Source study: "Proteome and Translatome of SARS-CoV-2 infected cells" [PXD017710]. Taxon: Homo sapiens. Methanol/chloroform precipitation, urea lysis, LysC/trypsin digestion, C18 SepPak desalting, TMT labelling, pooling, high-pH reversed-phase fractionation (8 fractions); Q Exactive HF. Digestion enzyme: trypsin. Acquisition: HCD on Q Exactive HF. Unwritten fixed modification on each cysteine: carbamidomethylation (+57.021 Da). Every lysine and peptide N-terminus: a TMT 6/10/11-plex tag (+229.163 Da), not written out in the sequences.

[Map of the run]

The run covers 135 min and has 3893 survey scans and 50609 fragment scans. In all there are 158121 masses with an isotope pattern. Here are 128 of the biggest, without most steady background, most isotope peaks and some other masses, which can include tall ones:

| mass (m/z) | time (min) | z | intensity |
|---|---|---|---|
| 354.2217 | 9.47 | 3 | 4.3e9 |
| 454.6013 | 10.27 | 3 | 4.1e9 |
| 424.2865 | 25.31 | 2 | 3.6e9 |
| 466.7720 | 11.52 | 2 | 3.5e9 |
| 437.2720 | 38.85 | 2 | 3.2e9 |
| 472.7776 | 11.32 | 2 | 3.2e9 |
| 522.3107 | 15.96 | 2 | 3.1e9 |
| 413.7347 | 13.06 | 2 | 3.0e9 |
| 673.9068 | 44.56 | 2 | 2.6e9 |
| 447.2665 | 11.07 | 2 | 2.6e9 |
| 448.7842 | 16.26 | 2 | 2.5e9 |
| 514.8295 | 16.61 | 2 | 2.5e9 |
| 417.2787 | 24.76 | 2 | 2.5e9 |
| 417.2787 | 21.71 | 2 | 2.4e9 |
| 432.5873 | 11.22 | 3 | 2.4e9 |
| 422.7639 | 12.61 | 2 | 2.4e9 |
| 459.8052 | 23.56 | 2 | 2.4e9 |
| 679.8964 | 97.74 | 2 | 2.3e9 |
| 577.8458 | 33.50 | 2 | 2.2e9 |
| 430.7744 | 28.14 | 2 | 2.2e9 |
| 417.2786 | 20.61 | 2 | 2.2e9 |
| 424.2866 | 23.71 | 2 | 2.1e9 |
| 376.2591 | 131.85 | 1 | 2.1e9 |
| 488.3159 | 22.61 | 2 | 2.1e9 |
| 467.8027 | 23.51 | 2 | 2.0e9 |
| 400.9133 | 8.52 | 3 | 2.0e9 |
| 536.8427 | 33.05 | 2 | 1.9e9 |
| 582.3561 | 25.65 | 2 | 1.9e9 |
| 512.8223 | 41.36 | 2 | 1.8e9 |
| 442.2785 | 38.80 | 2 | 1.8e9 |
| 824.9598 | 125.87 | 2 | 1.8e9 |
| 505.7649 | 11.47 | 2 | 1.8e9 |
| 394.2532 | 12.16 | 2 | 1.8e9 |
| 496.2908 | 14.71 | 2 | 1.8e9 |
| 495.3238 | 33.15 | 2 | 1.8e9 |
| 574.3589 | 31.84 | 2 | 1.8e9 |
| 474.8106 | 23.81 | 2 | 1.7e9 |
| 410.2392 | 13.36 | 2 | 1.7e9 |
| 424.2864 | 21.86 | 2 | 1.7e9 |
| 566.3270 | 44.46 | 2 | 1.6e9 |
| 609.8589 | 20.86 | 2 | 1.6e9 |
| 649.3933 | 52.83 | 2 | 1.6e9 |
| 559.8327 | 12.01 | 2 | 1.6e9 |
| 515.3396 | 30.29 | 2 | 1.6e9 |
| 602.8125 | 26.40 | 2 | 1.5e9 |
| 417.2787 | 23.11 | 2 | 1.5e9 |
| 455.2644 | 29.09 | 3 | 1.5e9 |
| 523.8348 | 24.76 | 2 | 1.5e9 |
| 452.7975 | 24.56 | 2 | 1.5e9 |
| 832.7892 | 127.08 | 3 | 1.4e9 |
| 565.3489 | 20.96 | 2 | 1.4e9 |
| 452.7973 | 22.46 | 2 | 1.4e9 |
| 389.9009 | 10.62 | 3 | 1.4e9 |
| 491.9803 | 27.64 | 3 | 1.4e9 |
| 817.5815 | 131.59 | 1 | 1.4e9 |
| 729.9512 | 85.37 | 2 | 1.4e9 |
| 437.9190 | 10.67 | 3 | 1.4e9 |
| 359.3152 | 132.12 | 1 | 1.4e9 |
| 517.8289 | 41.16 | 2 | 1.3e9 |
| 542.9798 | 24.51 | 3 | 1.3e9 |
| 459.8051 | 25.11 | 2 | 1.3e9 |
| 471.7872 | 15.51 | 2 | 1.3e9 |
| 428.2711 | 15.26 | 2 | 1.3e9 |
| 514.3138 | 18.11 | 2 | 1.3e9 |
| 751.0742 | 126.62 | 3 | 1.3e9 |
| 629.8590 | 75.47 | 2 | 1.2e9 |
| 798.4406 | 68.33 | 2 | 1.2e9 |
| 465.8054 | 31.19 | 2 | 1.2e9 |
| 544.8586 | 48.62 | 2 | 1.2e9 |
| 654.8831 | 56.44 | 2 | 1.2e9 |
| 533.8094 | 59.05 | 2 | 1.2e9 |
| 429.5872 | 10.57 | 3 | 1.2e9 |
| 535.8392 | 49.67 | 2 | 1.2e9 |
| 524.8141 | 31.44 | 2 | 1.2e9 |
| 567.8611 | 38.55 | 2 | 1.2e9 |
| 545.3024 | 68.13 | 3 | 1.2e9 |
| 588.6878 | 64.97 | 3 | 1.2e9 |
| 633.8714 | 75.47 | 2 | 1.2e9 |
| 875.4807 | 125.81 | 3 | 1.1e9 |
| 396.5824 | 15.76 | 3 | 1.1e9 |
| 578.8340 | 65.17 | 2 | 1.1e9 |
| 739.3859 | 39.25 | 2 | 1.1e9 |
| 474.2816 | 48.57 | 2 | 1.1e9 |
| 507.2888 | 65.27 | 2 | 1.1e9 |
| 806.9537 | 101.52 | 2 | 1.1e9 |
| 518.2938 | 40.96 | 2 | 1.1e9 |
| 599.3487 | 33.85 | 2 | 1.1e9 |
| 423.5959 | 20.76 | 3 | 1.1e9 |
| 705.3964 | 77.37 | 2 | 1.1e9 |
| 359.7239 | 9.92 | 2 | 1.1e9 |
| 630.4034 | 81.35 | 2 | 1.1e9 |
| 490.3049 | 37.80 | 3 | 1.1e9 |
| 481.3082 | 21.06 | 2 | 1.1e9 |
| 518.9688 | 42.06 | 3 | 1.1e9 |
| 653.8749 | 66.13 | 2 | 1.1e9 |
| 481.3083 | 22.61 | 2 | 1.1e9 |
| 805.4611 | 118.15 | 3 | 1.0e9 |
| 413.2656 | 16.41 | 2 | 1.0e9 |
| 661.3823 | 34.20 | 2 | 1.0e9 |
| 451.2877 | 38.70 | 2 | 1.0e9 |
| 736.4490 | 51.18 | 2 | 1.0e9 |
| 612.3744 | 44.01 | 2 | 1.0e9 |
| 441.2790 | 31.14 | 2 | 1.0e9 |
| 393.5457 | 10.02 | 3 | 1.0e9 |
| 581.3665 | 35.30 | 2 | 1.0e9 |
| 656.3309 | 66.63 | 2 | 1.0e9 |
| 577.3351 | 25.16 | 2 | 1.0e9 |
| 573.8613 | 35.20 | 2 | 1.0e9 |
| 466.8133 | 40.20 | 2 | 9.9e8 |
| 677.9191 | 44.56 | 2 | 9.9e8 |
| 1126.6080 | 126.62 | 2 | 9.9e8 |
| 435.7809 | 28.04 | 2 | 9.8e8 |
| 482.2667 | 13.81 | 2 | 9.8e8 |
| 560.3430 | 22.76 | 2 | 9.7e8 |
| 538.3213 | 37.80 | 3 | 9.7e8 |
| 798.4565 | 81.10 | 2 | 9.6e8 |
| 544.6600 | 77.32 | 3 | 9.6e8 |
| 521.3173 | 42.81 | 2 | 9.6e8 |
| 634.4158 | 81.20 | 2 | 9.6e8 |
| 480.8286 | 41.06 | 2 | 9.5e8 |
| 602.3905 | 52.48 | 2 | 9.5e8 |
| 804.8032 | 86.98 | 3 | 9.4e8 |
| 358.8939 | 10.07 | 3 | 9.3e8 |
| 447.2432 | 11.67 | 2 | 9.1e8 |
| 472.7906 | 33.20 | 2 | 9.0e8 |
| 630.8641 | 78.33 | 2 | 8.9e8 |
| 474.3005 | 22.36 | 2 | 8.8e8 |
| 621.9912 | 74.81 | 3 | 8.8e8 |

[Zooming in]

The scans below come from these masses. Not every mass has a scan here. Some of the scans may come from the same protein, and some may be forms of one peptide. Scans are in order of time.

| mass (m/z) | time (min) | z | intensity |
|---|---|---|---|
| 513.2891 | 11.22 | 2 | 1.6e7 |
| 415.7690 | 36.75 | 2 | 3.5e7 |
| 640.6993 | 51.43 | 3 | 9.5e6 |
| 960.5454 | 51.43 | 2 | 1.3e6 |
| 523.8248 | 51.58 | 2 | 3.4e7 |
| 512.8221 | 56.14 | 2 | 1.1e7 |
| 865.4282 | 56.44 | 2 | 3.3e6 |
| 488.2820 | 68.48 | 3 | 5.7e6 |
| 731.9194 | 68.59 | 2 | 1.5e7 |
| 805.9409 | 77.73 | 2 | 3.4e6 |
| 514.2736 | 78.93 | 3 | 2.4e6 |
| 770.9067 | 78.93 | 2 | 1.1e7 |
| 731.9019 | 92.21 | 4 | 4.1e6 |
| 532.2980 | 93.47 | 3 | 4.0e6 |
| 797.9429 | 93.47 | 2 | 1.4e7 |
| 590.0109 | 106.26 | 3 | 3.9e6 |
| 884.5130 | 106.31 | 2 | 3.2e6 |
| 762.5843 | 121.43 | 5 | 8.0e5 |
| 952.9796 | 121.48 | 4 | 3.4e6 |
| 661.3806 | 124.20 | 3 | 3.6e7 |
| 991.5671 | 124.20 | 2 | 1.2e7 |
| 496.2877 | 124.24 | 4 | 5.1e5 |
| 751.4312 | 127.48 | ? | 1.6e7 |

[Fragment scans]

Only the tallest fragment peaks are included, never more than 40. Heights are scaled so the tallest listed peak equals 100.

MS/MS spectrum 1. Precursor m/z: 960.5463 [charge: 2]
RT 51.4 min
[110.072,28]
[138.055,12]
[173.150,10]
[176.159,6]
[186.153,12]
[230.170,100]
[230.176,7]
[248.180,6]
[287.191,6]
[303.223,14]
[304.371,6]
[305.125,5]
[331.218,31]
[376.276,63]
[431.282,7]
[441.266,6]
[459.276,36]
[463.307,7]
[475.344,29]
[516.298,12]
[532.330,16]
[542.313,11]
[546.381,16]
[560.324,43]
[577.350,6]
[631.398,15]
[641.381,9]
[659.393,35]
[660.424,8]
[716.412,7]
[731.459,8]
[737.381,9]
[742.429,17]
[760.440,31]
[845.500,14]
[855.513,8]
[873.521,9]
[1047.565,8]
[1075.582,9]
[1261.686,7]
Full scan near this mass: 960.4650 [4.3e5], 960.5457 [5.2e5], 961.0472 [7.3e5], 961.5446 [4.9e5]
Peak identities: y1 = 376.276, y2 = 475.344, y3 = 546.381, y4 = 660.424, y5 = 731.459, y6 = 845.500, y8 = 1047.565, y10 = 1261.686, b1 = 331.218, b2 = 459.276, b3 = 560.324, b4 = 659.393, b5 = 760.440, b6 = 873.521, b8 = 1075.582, b2-18 = 441.266, b3-18 = 542.313, b4-18 = 641.381, b5-18 = 742.429, b6-18 = 855.513, a1 = 303.223, a2 = 431.282, a3 = 532.330, a4 = 631.398, intact tag = 230.170
Top candidate: TQTVTISDNANAVK, 99%
Protein: Protein 4.1 (EPB41, P11171)

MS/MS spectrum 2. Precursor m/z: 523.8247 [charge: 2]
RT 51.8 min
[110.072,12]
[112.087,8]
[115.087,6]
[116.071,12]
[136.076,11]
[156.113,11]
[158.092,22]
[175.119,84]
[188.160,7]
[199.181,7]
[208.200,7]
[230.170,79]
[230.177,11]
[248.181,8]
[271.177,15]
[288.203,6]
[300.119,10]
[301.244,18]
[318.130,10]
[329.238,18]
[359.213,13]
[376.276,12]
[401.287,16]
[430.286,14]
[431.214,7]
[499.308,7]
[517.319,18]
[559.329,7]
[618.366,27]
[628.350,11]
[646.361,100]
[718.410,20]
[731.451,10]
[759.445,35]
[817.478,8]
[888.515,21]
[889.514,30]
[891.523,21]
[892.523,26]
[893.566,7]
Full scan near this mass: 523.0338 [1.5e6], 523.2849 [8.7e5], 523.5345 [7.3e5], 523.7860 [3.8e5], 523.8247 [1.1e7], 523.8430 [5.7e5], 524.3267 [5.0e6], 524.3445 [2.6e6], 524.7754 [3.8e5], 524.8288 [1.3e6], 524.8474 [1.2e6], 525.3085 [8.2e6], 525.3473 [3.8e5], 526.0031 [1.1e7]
Peak identities: y1 = 175.119, y2 = 288.203, y3 = 401.287, y6 = 718.410, b1 = 329.238, b2 = 430.286, b3 = 517.319, b4 = 646.361, b5 = 759.445, y1-17 = 158.092, y2-17 = 271.177, b3-18 = 499.308, b4-18 = 628.350, a1 = 301.244, a4 = 618.366, a5 = 731.451, internal TSE-18 = 300.119, internal TSE = 318.130, internal TSEL = 431.214, imm R-17 = 112.087, intact tag = 230.170
Top candidate: VTSELLR, 99%
Protein: Xaa-Pro aminopeptidase 1 (XPNPEP1, Q9NQW7) (or a close relative)

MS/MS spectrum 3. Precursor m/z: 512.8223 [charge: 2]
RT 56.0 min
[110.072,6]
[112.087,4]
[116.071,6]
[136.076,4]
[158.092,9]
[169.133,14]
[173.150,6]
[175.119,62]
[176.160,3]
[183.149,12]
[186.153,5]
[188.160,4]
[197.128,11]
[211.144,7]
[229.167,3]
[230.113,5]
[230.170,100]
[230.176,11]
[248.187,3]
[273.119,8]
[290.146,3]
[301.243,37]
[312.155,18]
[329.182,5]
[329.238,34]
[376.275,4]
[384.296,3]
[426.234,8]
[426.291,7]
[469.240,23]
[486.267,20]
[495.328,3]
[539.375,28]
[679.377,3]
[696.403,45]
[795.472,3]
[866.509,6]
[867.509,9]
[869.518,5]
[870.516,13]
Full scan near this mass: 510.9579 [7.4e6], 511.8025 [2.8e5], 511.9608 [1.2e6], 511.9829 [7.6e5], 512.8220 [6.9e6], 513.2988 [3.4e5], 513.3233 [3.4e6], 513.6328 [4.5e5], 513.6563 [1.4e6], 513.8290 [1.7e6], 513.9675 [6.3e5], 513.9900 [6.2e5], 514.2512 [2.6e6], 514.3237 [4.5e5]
Peak identities: y1 = 175.119, y2 = 290.146, y4 = 486.267, y6 = 696.403, b1 = 329.238, b2 = 426.291, b3 = 539.375, y1-17 = 158.092, y2-17 = 273.119, y4-17 = 469.240, y6-17 = 679.377, a1 = 301.243, internal PV-28 = 169.133, internal PI-28 = 183.149, internal PV = 197.128, internal PI = 211.144, internal PVD = 312.155, imm R-17 = 112.087, intact tag = 230.170
Top candidate: VPIPVDR, 99%
Protein: Glycerol-3-phosphate dehydrogenase, mitochondrial (GPD2, P43304)

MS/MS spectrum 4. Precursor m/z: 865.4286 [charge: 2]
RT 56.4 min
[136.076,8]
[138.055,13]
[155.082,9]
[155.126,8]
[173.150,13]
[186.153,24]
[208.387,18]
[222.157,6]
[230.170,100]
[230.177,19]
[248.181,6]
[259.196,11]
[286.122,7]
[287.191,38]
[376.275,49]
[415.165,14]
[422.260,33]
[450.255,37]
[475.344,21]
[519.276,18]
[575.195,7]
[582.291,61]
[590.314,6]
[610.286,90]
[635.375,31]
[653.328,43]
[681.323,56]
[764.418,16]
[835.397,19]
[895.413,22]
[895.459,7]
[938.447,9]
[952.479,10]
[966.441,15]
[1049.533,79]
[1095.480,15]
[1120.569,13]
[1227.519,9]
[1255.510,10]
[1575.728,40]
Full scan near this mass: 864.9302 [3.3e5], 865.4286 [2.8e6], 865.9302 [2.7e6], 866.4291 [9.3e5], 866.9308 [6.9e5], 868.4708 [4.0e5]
Peak identities: y1 = 376.275, y2 = 475.344, y3 = 635.375, y4 = 764.418, y5 = 895.459, y6 = 952.479, y7 = 1049.533, y8 = 1120.569, b1 = 287.191, b2 = 450.255, b3 = 610.286, b4 = 681.323, b6 = 835.397, b7 = 966.441, b8 = 1095.480, b9 = 1255.510, a1 = 259.196, a2 = 422.260, a3 = 582.291, a4 = 653.328, a7 = 938.447, a9 = 1227.519, internal PG = 155.082, internal PGM = 286.122, internal PGME = 415.165, internal PGMEC = 575.195, imm Y = 136.076, intact tag = 230.170
Top candidate: GYCAPGMECVK, 99%
Protein: Insulin-like growth factor-binding protein 7 (IGFBP7, Q16270)

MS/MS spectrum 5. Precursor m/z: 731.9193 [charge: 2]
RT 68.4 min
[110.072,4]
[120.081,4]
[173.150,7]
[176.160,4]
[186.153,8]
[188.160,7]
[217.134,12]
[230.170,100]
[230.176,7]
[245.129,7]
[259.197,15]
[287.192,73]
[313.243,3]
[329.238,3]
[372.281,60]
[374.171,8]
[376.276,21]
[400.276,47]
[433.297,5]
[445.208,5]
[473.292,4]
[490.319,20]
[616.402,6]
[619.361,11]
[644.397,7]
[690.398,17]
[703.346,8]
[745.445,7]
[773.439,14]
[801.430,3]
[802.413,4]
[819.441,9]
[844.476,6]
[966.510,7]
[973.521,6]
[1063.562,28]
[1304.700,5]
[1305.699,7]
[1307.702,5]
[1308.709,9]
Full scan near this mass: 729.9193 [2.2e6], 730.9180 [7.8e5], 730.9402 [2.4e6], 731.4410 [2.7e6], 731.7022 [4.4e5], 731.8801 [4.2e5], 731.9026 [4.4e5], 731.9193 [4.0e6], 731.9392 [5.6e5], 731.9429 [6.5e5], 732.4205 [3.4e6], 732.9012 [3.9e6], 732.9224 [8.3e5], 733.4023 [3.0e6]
Peak identities: y1 = 376.276, y2 = 490.319, y3 = 619.361, y4 = 690.398, y5 = 819.441, y6 = 966.510, y7 = 1063.562, b1 = 287.192, b2 = 400.276, b4 = 644.397, b5 = 773.439, b6 = 844.476, b7 = 973.521, y2-17 = 473.292, y5-18 = 801.430, y5-17 = 802.413, a1 = 259.197, a2 = 372.281, a4 = 616.402, a5 = 745.445, internal PF-28 = 217.134, internal PF = 245.129, internal PFE = 374.171, internal PFEA = 445.208, imm F = 120.081, intact tag = 230.170
Top candidate: GLPFEAENK, 99%
Protein: RNA-binding protein 12 (RBM12, Q9NTZ6)

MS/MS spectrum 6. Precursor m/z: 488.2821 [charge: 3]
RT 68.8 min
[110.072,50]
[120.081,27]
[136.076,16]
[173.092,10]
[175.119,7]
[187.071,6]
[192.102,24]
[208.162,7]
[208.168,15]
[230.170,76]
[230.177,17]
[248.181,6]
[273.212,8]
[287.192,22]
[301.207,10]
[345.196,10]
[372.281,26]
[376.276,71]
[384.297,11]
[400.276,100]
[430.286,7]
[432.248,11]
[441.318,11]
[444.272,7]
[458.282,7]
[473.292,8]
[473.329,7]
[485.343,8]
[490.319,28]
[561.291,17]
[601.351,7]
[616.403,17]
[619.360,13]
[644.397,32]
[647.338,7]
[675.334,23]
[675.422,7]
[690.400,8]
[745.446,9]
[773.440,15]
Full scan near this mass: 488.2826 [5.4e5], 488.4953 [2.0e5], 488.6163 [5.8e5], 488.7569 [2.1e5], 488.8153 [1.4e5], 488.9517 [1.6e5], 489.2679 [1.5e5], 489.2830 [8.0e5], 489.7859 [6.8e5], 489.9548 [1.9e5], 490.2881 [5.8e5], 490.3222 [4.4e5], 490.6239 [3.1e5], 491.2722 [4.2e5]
The same neutral mass as scan 5, in a different charge state and at about the same time. The peaks in common include scan 5's b1, b2, b4, b5, y1, y2, y3 and y4.
Peak identities: y1 = 376.276, y2 = 490.319, y3 = 619.360, y4 = 690.400, b1 = 287.192, b2 = 400.276, b4 = 644.397, b5 = 773.440, y2-17 = 473.292, y3-18 = 601.351, a2 = 372.281, a4 = 616.403, a5 = 745.446, imm F = 120.081, intact tag = 230.170
Top candidate: GLPFEAENK, 99%
Protein: RNA-binding protein 12 (RBM12, Q9NTZ6)

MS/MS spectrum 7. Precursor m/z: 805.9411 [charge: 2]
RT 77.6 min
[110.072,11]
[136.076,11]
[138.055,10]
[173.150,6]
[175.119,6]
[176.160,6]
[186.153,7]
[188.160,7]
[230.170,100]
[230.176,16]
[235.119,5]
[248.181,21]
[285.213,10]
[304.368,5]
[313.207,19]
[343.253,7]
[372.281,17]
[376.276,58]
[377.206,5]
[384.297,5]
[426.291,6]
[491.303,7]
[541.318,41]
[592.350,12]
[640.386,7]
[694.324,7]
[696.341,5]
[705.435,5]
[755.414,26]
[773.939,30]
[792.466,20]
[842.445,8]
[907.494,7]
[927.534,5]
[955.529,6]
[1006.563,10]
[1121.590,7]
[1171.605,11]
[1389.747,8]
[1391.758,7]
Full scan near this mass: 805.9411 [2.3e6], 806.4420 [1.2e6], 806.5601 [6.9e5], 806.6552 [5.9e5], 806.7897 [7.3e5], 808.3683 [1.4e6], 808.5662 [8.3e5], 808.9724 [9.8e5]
Peak identities: y1 = 376.276, y2 = 491.303, y3 = 592.350, y4 = 705.435, y5 = 792.466, y6 = 907.494, y7 = 1006.563, y8 = 1121.590, b1 = 377.206, b2-64 = 426.291, b3-64 = 541.318, b4-64 = 640.386, b5-64 = 755.414, b6-64 = 842.445, b7-64 = 955.529, b9-64 = 1171.605, p-64^2 = 773.939, intact tag = 230.170
Top candidate: M(ox)IDVDSLTDK, 99%
Protein: Xaa-Pro aminopeptidase 1 (XPNPEP1, Q9NQW7)

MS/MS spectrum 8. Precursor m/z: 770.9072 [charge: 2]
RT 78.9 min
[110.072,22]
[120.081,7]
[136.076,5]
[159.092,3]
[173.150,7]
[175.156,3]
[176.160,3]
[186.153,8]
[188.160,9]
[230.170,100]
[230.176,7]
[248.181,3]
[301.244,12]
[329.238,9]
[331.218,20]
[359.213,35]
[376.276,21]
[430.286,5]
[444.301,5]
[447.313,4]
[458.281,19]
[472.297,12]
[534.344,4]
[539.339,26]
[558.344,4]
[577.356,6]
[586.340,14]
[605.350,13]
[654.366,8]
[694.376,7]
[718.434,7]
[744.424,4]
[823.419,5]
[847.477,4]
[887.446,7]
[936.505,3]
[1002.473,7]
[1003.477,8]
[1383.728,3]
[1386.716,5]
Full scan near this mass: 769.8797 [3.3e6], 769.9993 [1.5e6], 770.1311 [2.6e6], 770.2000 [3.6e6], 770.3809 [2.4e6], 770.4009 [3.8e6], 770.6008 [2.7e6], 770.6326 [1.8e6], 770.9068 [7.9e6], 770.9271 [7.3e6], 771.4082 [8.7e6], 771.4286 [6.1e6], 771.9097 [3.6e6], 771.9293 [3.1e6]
Peak identities: y1 = 376.276, y2 = 539.339, y3 = 654.366, b1 = 359.213, b2 = 472.297, b3 = 586.340, b5 = 887.446, b6 = 1002.473, a1 = 331.218, a2 = 444.301, a3 = 558.344, imm Y = 136.076, imm W = 159.092, intact tag = 230.170, b6 iso1 = 1003.477
Top candidate: ELNWDDYK, 99%
Protein: Glycerol-3-phosphate dehydrogenase, mitochondrial (GPD2, P43304)

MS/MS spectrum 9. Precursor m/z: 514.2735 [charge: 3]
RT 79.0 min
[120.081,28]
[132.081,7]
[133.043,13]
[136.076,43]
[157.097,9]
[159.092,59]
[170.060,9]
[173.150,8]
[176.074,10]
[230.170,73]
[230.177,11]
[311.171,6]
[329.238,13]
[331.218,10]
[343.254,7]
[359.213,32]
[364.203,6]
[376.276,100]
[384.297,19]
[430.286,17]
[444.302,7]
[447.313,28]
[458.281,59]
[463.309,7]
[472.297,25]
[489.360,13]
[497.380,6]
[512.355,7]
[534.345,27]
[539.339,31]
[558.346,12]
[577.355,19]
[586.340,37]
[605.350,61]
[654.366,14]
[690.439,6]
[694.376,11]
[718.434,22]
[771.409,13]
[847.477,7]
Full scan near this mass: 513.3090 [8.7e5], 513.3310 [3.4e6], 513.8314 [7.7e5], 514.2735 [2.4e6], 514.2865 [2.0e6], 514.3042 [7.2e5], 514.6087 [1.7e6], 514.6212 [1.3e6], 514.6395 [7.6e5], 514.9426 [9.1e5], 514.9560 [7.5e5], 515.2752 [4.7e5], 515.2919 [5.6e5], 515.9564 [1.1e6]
Same neutral mass as scan 8, at another charge and at about the same time. Shared peaks include scan 8's b1, b2, b3, y1, y2 and y3.
Peak identities: y1 = 376.276, y2 = 539.339, y3 = 654.366, b1 = 359.213, b2 = 472.297, b3 = 586.340, a1 = 331.218, a2 = 444.302, a3 = 558.346, imm Y = 136.076, imm W = 159.092, intact tag = 230.170
Top candidate: ELNWDDYK, 99%
Protein: Glycerol-3-phosphate dehydrogenase, mitochondrial (GPD2, P43304)

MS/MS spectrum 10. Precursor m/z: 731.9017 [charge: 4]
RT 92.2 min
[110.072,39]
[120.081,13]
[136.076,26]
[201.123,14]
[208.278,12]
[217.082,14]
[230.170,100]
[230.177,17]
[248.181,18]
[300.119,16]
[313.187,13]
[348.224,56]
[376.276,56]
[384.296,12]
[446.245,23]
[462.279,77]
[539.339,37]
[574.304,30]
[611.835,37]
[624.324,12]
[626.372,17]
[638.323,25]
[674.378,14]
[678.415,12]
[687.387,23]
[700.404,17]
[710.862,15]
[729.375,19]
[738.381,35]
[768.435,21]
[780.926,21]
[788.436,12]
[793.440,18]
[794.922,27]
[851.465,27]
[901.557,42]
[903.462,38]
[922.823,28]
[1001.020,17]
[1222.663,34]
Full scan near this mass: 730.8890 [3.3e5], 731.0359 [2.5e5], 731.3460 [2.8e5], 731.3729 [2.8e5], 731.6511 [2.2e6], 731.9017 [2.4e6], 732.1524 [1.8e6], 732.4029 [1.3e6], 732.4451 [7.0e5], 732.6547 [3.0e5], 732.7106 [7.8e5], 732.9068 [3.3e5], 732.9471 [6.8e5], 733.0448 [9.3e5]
Peak identities: y1 = 376.276, y2 = 539.339, y3^2 = 348.224, y5^2 = 462.279, y8 = 1222.663, y8^2 = 611.835, y11^2 = 768.435, y15^3 = 674.378, b2 = 446.245, b3 = 574.304, b4 = 687.387, b5 = 788.436, b6 = 903.462, b9^2 = 638.323, b11^2 = 738.381, b12^2 = 794.922, b13^2 = 851.465, b16^2 = 1001.020, y3-17 = 678.415, y4-17 = 793.440, b11-18^2 = 729.375, internal IS = 201.123, internal TD = 217.082, internal PSD = 300.119, imm Y = 136.076, intact tag = 230.170
Top candidate: SEQLTDRSEISLLPSDIDRYK isolated at M+1, 99%
Protein: Glycerol-3-phosphate dehydrogenase, mitochondrial (GPD2, P43304)

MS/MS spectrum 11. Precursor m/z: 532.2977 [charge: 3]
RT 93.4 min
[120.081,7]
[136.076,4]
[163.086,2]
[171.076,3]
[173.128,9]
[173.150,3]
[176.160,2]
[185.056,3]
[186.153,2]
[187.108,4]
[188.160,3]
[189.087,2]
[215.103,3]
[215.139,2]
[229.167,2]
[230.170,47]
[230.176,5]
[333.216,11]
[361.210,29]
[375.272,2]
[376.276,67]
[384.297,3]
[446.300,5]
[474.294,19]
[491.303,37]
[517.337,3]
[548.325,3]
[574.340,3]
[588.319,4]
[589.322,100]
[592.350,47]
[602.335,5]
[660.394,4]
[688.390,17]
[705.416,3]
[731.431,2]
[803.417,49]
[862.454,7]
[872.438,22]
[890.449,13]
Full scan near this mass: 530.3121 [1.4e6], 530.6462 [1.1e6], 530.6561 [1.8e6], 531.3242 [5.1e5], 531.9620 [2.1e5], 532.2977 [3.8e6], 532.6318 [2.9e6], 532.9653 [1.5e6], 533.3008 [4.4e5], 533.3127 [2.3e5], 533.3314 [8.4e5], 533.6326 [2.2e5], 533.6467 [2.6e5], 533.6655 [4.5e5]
Relative to scan 7, the neutral mass is about 16.00 Da lighter. Shared peaks include scan 7's y1, y2 and y3. Moved by the same mass: that scan's b1 to 361.210.
Peak identities: y1 = 376.276, y2 = 491.303, y3 = 592.350, b1 = 361.210, b2 = 474.294, b3 = 589.322, b4 = 688.390, b5 = 803.417, b6 = 890.449, y3-18 = 574.340, b6-18 = 872.438, a1 = 333.216, a2 = 446.300, a4 = 660.394, a6 = 862.454, internal DV-28 = 187.108, internal DV = 215.103, internal LT = 215.139, intact tag = 230.170
Top candidate: MIDVDSLTDK, 99%
Protein: Xaa-Pro aminopeptidase 1 (XPNPEP1, Q9NQW7)

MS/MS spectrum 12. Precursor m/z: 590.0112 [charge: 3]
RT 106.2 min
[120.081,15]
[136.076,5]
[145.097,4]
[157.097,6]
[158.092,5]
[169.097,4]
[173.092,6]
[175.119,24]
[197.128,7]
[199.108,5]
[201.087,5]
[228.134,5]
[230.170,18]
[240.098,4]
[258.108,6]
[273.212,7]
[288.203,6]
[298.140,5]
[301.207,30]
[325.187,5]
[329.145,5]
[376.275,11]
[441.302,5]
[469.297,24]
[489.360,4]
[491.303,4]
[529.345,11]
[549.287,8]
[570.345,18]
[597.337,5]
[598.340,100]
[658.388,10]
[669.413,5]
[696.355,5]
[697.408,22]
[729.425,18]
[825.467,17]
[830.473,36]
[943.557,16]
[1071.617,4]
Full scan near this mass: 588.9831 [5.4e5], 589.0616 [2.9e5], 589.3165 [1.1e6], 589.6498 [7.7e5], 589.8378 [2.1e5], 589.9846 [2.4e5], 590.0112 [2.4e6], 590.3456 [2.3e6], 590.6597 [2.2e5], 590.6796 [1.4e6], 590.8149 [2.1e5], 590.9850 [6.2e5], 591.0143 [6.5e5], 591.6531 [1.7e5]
Peak identities: y1 = 175.119, y2 = 288.203, y4 = 529.345, y5 = 658.388, y6 = 729.425, y7 = 830.473, y8 = 943.557, y9 = 1071.617, b1 = 301.207, b3 = 469.297, b4 = 598.340, b5 = 697.408, b6 = 825.467, y1-17 = 158.092, a1 = 273.212, a3 = 441.302, a4 = 570.345, a5 = 669.413, internal TA-28 = 145.097, internal PA = 169.097, internal TA = 173.092, internal AE = 201.087, internal VQ = 228.134, internal EQ-18 = 240.098, internal EQ = 258.108, internal PAE = 298.140, internal AEQ = 329.145, intact tag = 230.170
Top candidate: APAEVQITAEQLLR, 99%
Protein: Crooked neck-like protein 1 (CRNKL1, Q9BZJ0)

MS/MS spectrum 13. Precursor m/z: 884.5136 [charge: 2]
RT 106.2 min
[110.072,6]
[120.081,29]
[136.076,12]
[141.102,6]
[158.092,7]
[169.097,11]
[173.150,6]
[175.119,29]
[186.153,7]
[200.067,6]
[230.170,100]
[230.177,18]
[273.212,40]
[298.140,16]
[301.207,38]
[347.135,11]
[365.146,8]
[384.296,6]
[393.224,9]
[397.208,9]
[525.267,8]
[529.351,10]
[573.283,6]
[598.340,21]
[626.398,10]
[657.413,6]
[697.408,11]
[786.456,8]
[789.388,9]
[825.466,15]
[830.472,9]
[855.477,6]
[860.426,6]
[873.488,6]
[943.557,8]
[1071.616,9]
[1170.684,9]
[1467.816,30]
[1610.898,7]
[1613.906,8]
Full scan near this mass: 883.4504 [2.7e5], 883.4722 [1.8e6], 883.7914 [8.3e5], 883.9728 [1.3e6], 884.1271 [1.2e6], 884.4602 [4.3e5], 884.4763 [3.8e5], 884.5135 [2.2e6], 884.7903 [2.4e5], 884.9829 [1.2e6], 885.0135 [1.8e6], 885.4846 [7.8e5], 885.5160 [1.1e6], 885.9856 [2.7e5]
Same neutral mass as scan 12, at another charge and at about the same time. The peaks in common include scan 12's b4, b5, b6, y1, y4, y7, y8 and y9.
Peak identities: y1 = 175.119, y4 = 529.351, y7 = 830.472, y8 = 943.557, y9 = 1071.616, y10 = 1170.684, y13 = 1467.816, b1 = 301.207, b4 = 598.340, b5 = 697.408, b6 = 825.466, y1-17 = 158.092, a1 = 273.212, internal PA-28 = 141.102, internal PA = 169.097, internal PAE = 298.140, internal PAEV = 397.208, internal PAEVQ = 525.267, intact tag = 230.170
Top candidate: APAEVQITAEQLLR, 99%
Protein: Crooked neck-like protein 1 (CRNKL1, Q9BZJ0)

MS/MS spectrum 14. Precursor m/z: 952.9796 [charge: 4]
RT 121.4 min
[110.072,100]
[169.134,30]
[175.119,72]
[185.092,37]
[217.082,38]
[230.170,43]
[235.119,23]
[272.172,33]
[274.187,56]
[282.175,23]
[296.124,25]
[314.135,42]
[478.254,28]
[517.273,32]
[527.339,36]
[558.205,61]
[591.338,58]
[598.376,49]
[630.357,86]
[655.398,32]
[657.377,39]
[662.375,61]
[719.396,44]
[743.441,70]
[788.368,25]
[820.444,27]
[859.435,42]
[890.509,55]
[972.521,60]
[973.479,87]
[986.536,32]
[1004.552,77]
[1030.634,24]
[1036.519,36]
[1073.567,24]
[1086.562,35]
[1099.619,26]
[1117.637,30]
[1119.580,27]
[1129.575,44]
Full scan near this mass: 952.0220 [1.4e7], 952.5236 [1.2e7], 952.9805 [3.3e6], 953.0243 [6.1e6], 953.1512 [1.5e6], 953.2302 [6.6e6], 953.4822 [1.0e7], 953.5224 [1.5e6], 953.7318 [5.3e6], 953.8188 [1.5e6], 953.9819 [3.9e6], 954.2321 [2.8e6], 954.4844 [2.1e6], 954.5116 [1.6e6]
Peak identities: y1 = 175.119, y2 = 274.187, y4 = 517.273, y5 = 630.357, y6 = 743.441, y7 = 890.509, y8 = 1004.552, y9 = 1117.637, b2 = 478.254, b3 = 591.338, b4 = 662.375, b5 = 719.396, b6 = 820.444, b8 = 1036.519, y8-18 = 986.536, y9-18 = 1099.619, b3-64 = 527.339, b4-64 = 598.376, b5-64 = 655.398, b8-64 = 972.521, b9-64 = 1073.567, internal PS = 185.092, internal TD = 217.082, internal HP = 235.119, internal DTP-18 = 296.124, internal DTP = 314.135, internal PSEED = 558.205, imm H = 110.072, intact tag = 230.170
Top candidate: M(ox)TIAGTTDTPTDVTHHPIPSEEDINFILNEVR, 90%
Protein: Glycerol-3-phosphate dehydrogenase, mitochondrial (GPD2, P43304)

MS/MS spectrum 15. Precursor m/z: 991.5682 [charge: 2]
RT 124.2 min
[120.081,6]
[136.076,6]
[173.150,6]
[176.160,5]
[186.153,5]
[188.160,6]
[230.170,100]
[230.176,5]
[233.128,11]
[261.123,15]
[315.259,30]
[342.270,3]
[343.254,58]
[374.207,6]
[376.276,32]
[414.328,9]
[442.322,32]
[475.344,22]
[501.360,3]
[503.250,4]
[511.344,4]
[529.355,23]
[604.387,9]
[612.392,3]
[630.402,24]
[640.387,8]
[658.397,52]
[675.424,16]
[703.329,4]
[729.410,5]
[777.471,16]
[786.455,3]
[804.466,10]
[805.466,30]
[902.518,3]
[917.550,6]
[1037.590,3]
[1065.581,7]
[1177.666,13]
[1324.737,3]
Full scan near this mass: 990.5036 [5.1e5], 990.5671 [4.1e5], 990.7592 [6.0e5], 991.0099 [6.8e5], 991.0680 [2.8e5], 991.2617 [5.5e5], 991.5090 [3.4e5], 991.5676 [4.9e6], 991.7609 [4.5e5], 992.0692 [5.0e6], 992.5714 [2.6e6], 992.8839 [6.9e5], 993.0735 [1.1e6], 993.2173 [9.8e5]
Peak identities: y1 = 376.276, y2 = 475.344, y3 = 604.387, y4 = 675.424, y5 = 804.466, y6 = 917.550, y8 = 1177.666, y9 = 1324.737, b1 = 343.254, b2 = 442.322, b3 = 529.355, b4 = 658.397, b5 = 805.466, b6 = 902.518, b7 = 1065.581, y5-18 = 786.455, b3-18 = 511.344, b4-18 = 640.387, a1 = 315.259, a2 = 414.328, a3 = 501.360, a4 = 630.402, a5 = 777.471, a7 = 1037.590, internal PY-28 = 233.128, internal PY = 261.123, internal PYI = 374.207, internal PYIE = 503.250, internal PYIEAE = 703.329, imm F = 120.081, imm Y = 136.076, intact tag = 230.170
Top candidate: LVSEFPYIEAEVK, 99%
Protein: Glycerol-3-phosphate dehydrogenase, mitochondrial (GPD2, P43304)

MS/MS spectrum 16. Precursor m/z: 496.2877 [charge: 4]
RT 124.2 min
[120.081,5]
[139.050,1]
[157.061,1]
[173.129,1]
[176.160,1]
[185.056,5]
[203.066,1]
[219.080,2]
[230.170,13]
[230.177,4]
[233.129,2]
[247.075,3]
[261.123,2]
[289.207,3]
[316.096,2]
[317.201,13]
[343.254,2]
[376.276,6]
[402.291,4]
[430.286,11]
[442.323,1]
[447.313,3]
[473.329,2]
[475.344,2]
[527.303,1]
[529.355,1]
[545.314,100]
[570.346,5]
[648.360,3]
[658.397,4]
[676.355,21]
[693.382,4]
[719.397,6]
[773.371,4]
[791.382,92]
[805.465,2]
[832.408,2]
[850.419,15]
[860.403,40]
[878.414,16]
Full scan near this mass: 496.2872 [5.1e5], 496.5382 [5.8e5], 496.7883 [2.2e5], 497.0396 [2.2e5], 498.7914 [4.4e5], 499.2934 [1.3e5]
Same neutral mass as scan 15, in a different charge state and at about the same time. The peaks in common include that scan's b1, b2, b3, b4, b5, y1 and y2.
Peak identities: y1 = 376.276, y2 = 475.344, b1 = 343.254, b2 = 442.323, b3 = 529.355, b4 = 658.397, b5 = 805.465, imm F = 120.081, intact tag = 230.170
Top candidate: LVSEFPYIEAEVK, 90%
Protein: Glycerol-3-phosphate dehydrogenase, mitochondrial (GPD2, P43304)

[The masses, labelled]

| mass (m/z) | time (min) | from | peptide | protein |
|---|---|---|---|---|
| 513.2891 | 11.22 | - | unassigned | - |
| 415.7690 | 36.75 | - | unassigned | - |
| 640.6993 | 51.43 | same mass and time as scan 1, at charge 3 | TQTVTISDNANAVK | EPB41 |
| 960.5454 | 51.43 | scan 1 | TQTVTISDNANAVK | EPB41 |
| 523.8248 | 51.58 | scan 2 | VTSELLR | XPNPEP1 (or a close relative) |
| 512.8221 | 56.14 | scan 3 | VPIPVDR | GPD2 |
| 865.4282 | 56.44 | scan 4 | GYCAPGMECVK | IGFBP7 |
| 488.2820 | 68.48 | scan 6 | GLPFEAENK | RBM12 |
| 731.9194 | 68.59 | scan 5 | GLPFEAENK | RBM12 |
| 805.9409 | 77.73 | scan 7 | M(ox)IDVDSLTDK | XPNPEP1 |
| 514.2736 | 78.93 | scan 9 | ELNWDDYK | GPD2 |
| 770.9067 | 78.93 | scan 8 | ELNWDDYK | GPD2 |
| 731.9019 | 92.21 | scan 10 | SEQLTDRSEISLLPSDIDRYK isolated at M+1 | GPD2 |
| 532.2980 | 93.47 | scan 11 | MIDVDSLTDK | XPNPEP1 |
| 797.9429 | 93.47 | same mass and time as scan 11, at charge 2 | MIDVDSLTDK | XPNPEP1 |
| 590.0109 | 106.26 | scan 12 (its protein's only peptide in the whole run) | APAEVQITAEQLLR | CRNKL1 (rests on one peptide) |
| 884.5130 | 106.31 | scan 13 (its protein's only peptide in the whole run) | APAEVQITAEQLLR | CRNKL1 (rests on one peptide) |
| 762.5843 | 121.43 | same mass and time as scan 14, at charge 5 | M(ox)TIAGTTDTPTDVTHHPIPSEEDINFILNEVR | GPD2 |
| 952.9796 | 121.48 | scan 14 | M(ox)TIAGTTDTPTDVTHHPIPSEEDINFILNEVR | GPD2 |
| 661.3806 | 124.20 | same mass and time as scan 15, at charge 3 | LVSEFPYIEAEVK | GPD2 |
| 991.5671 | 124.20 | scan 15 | LVSEFPYIEAEVK | GPD2 |
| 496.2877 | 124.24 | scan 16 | LVSEFPYIEAEVK | GPD2 |
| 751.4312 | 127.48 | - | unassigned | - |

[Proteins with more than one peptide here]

- Scans 2, 7 and 11: 2 peptides of Xaa-Pro aminopeptidase 1 (XPNPEP1, Q9NQW7). These scans cover residues 5-11 and 571-580 of its 623 residues. 1 of the peptides could also come from a close relative.
- Scans 3, 8, 9, 10, 14, 15 and 16: 5 peptides of Glycerol-3-phosphate dehydrogenase, mitochondrial (GPD2, P43304). These scans cover residues 349-380, 526-538, 580-587, 609-629 and 716-722 of its 727 residues.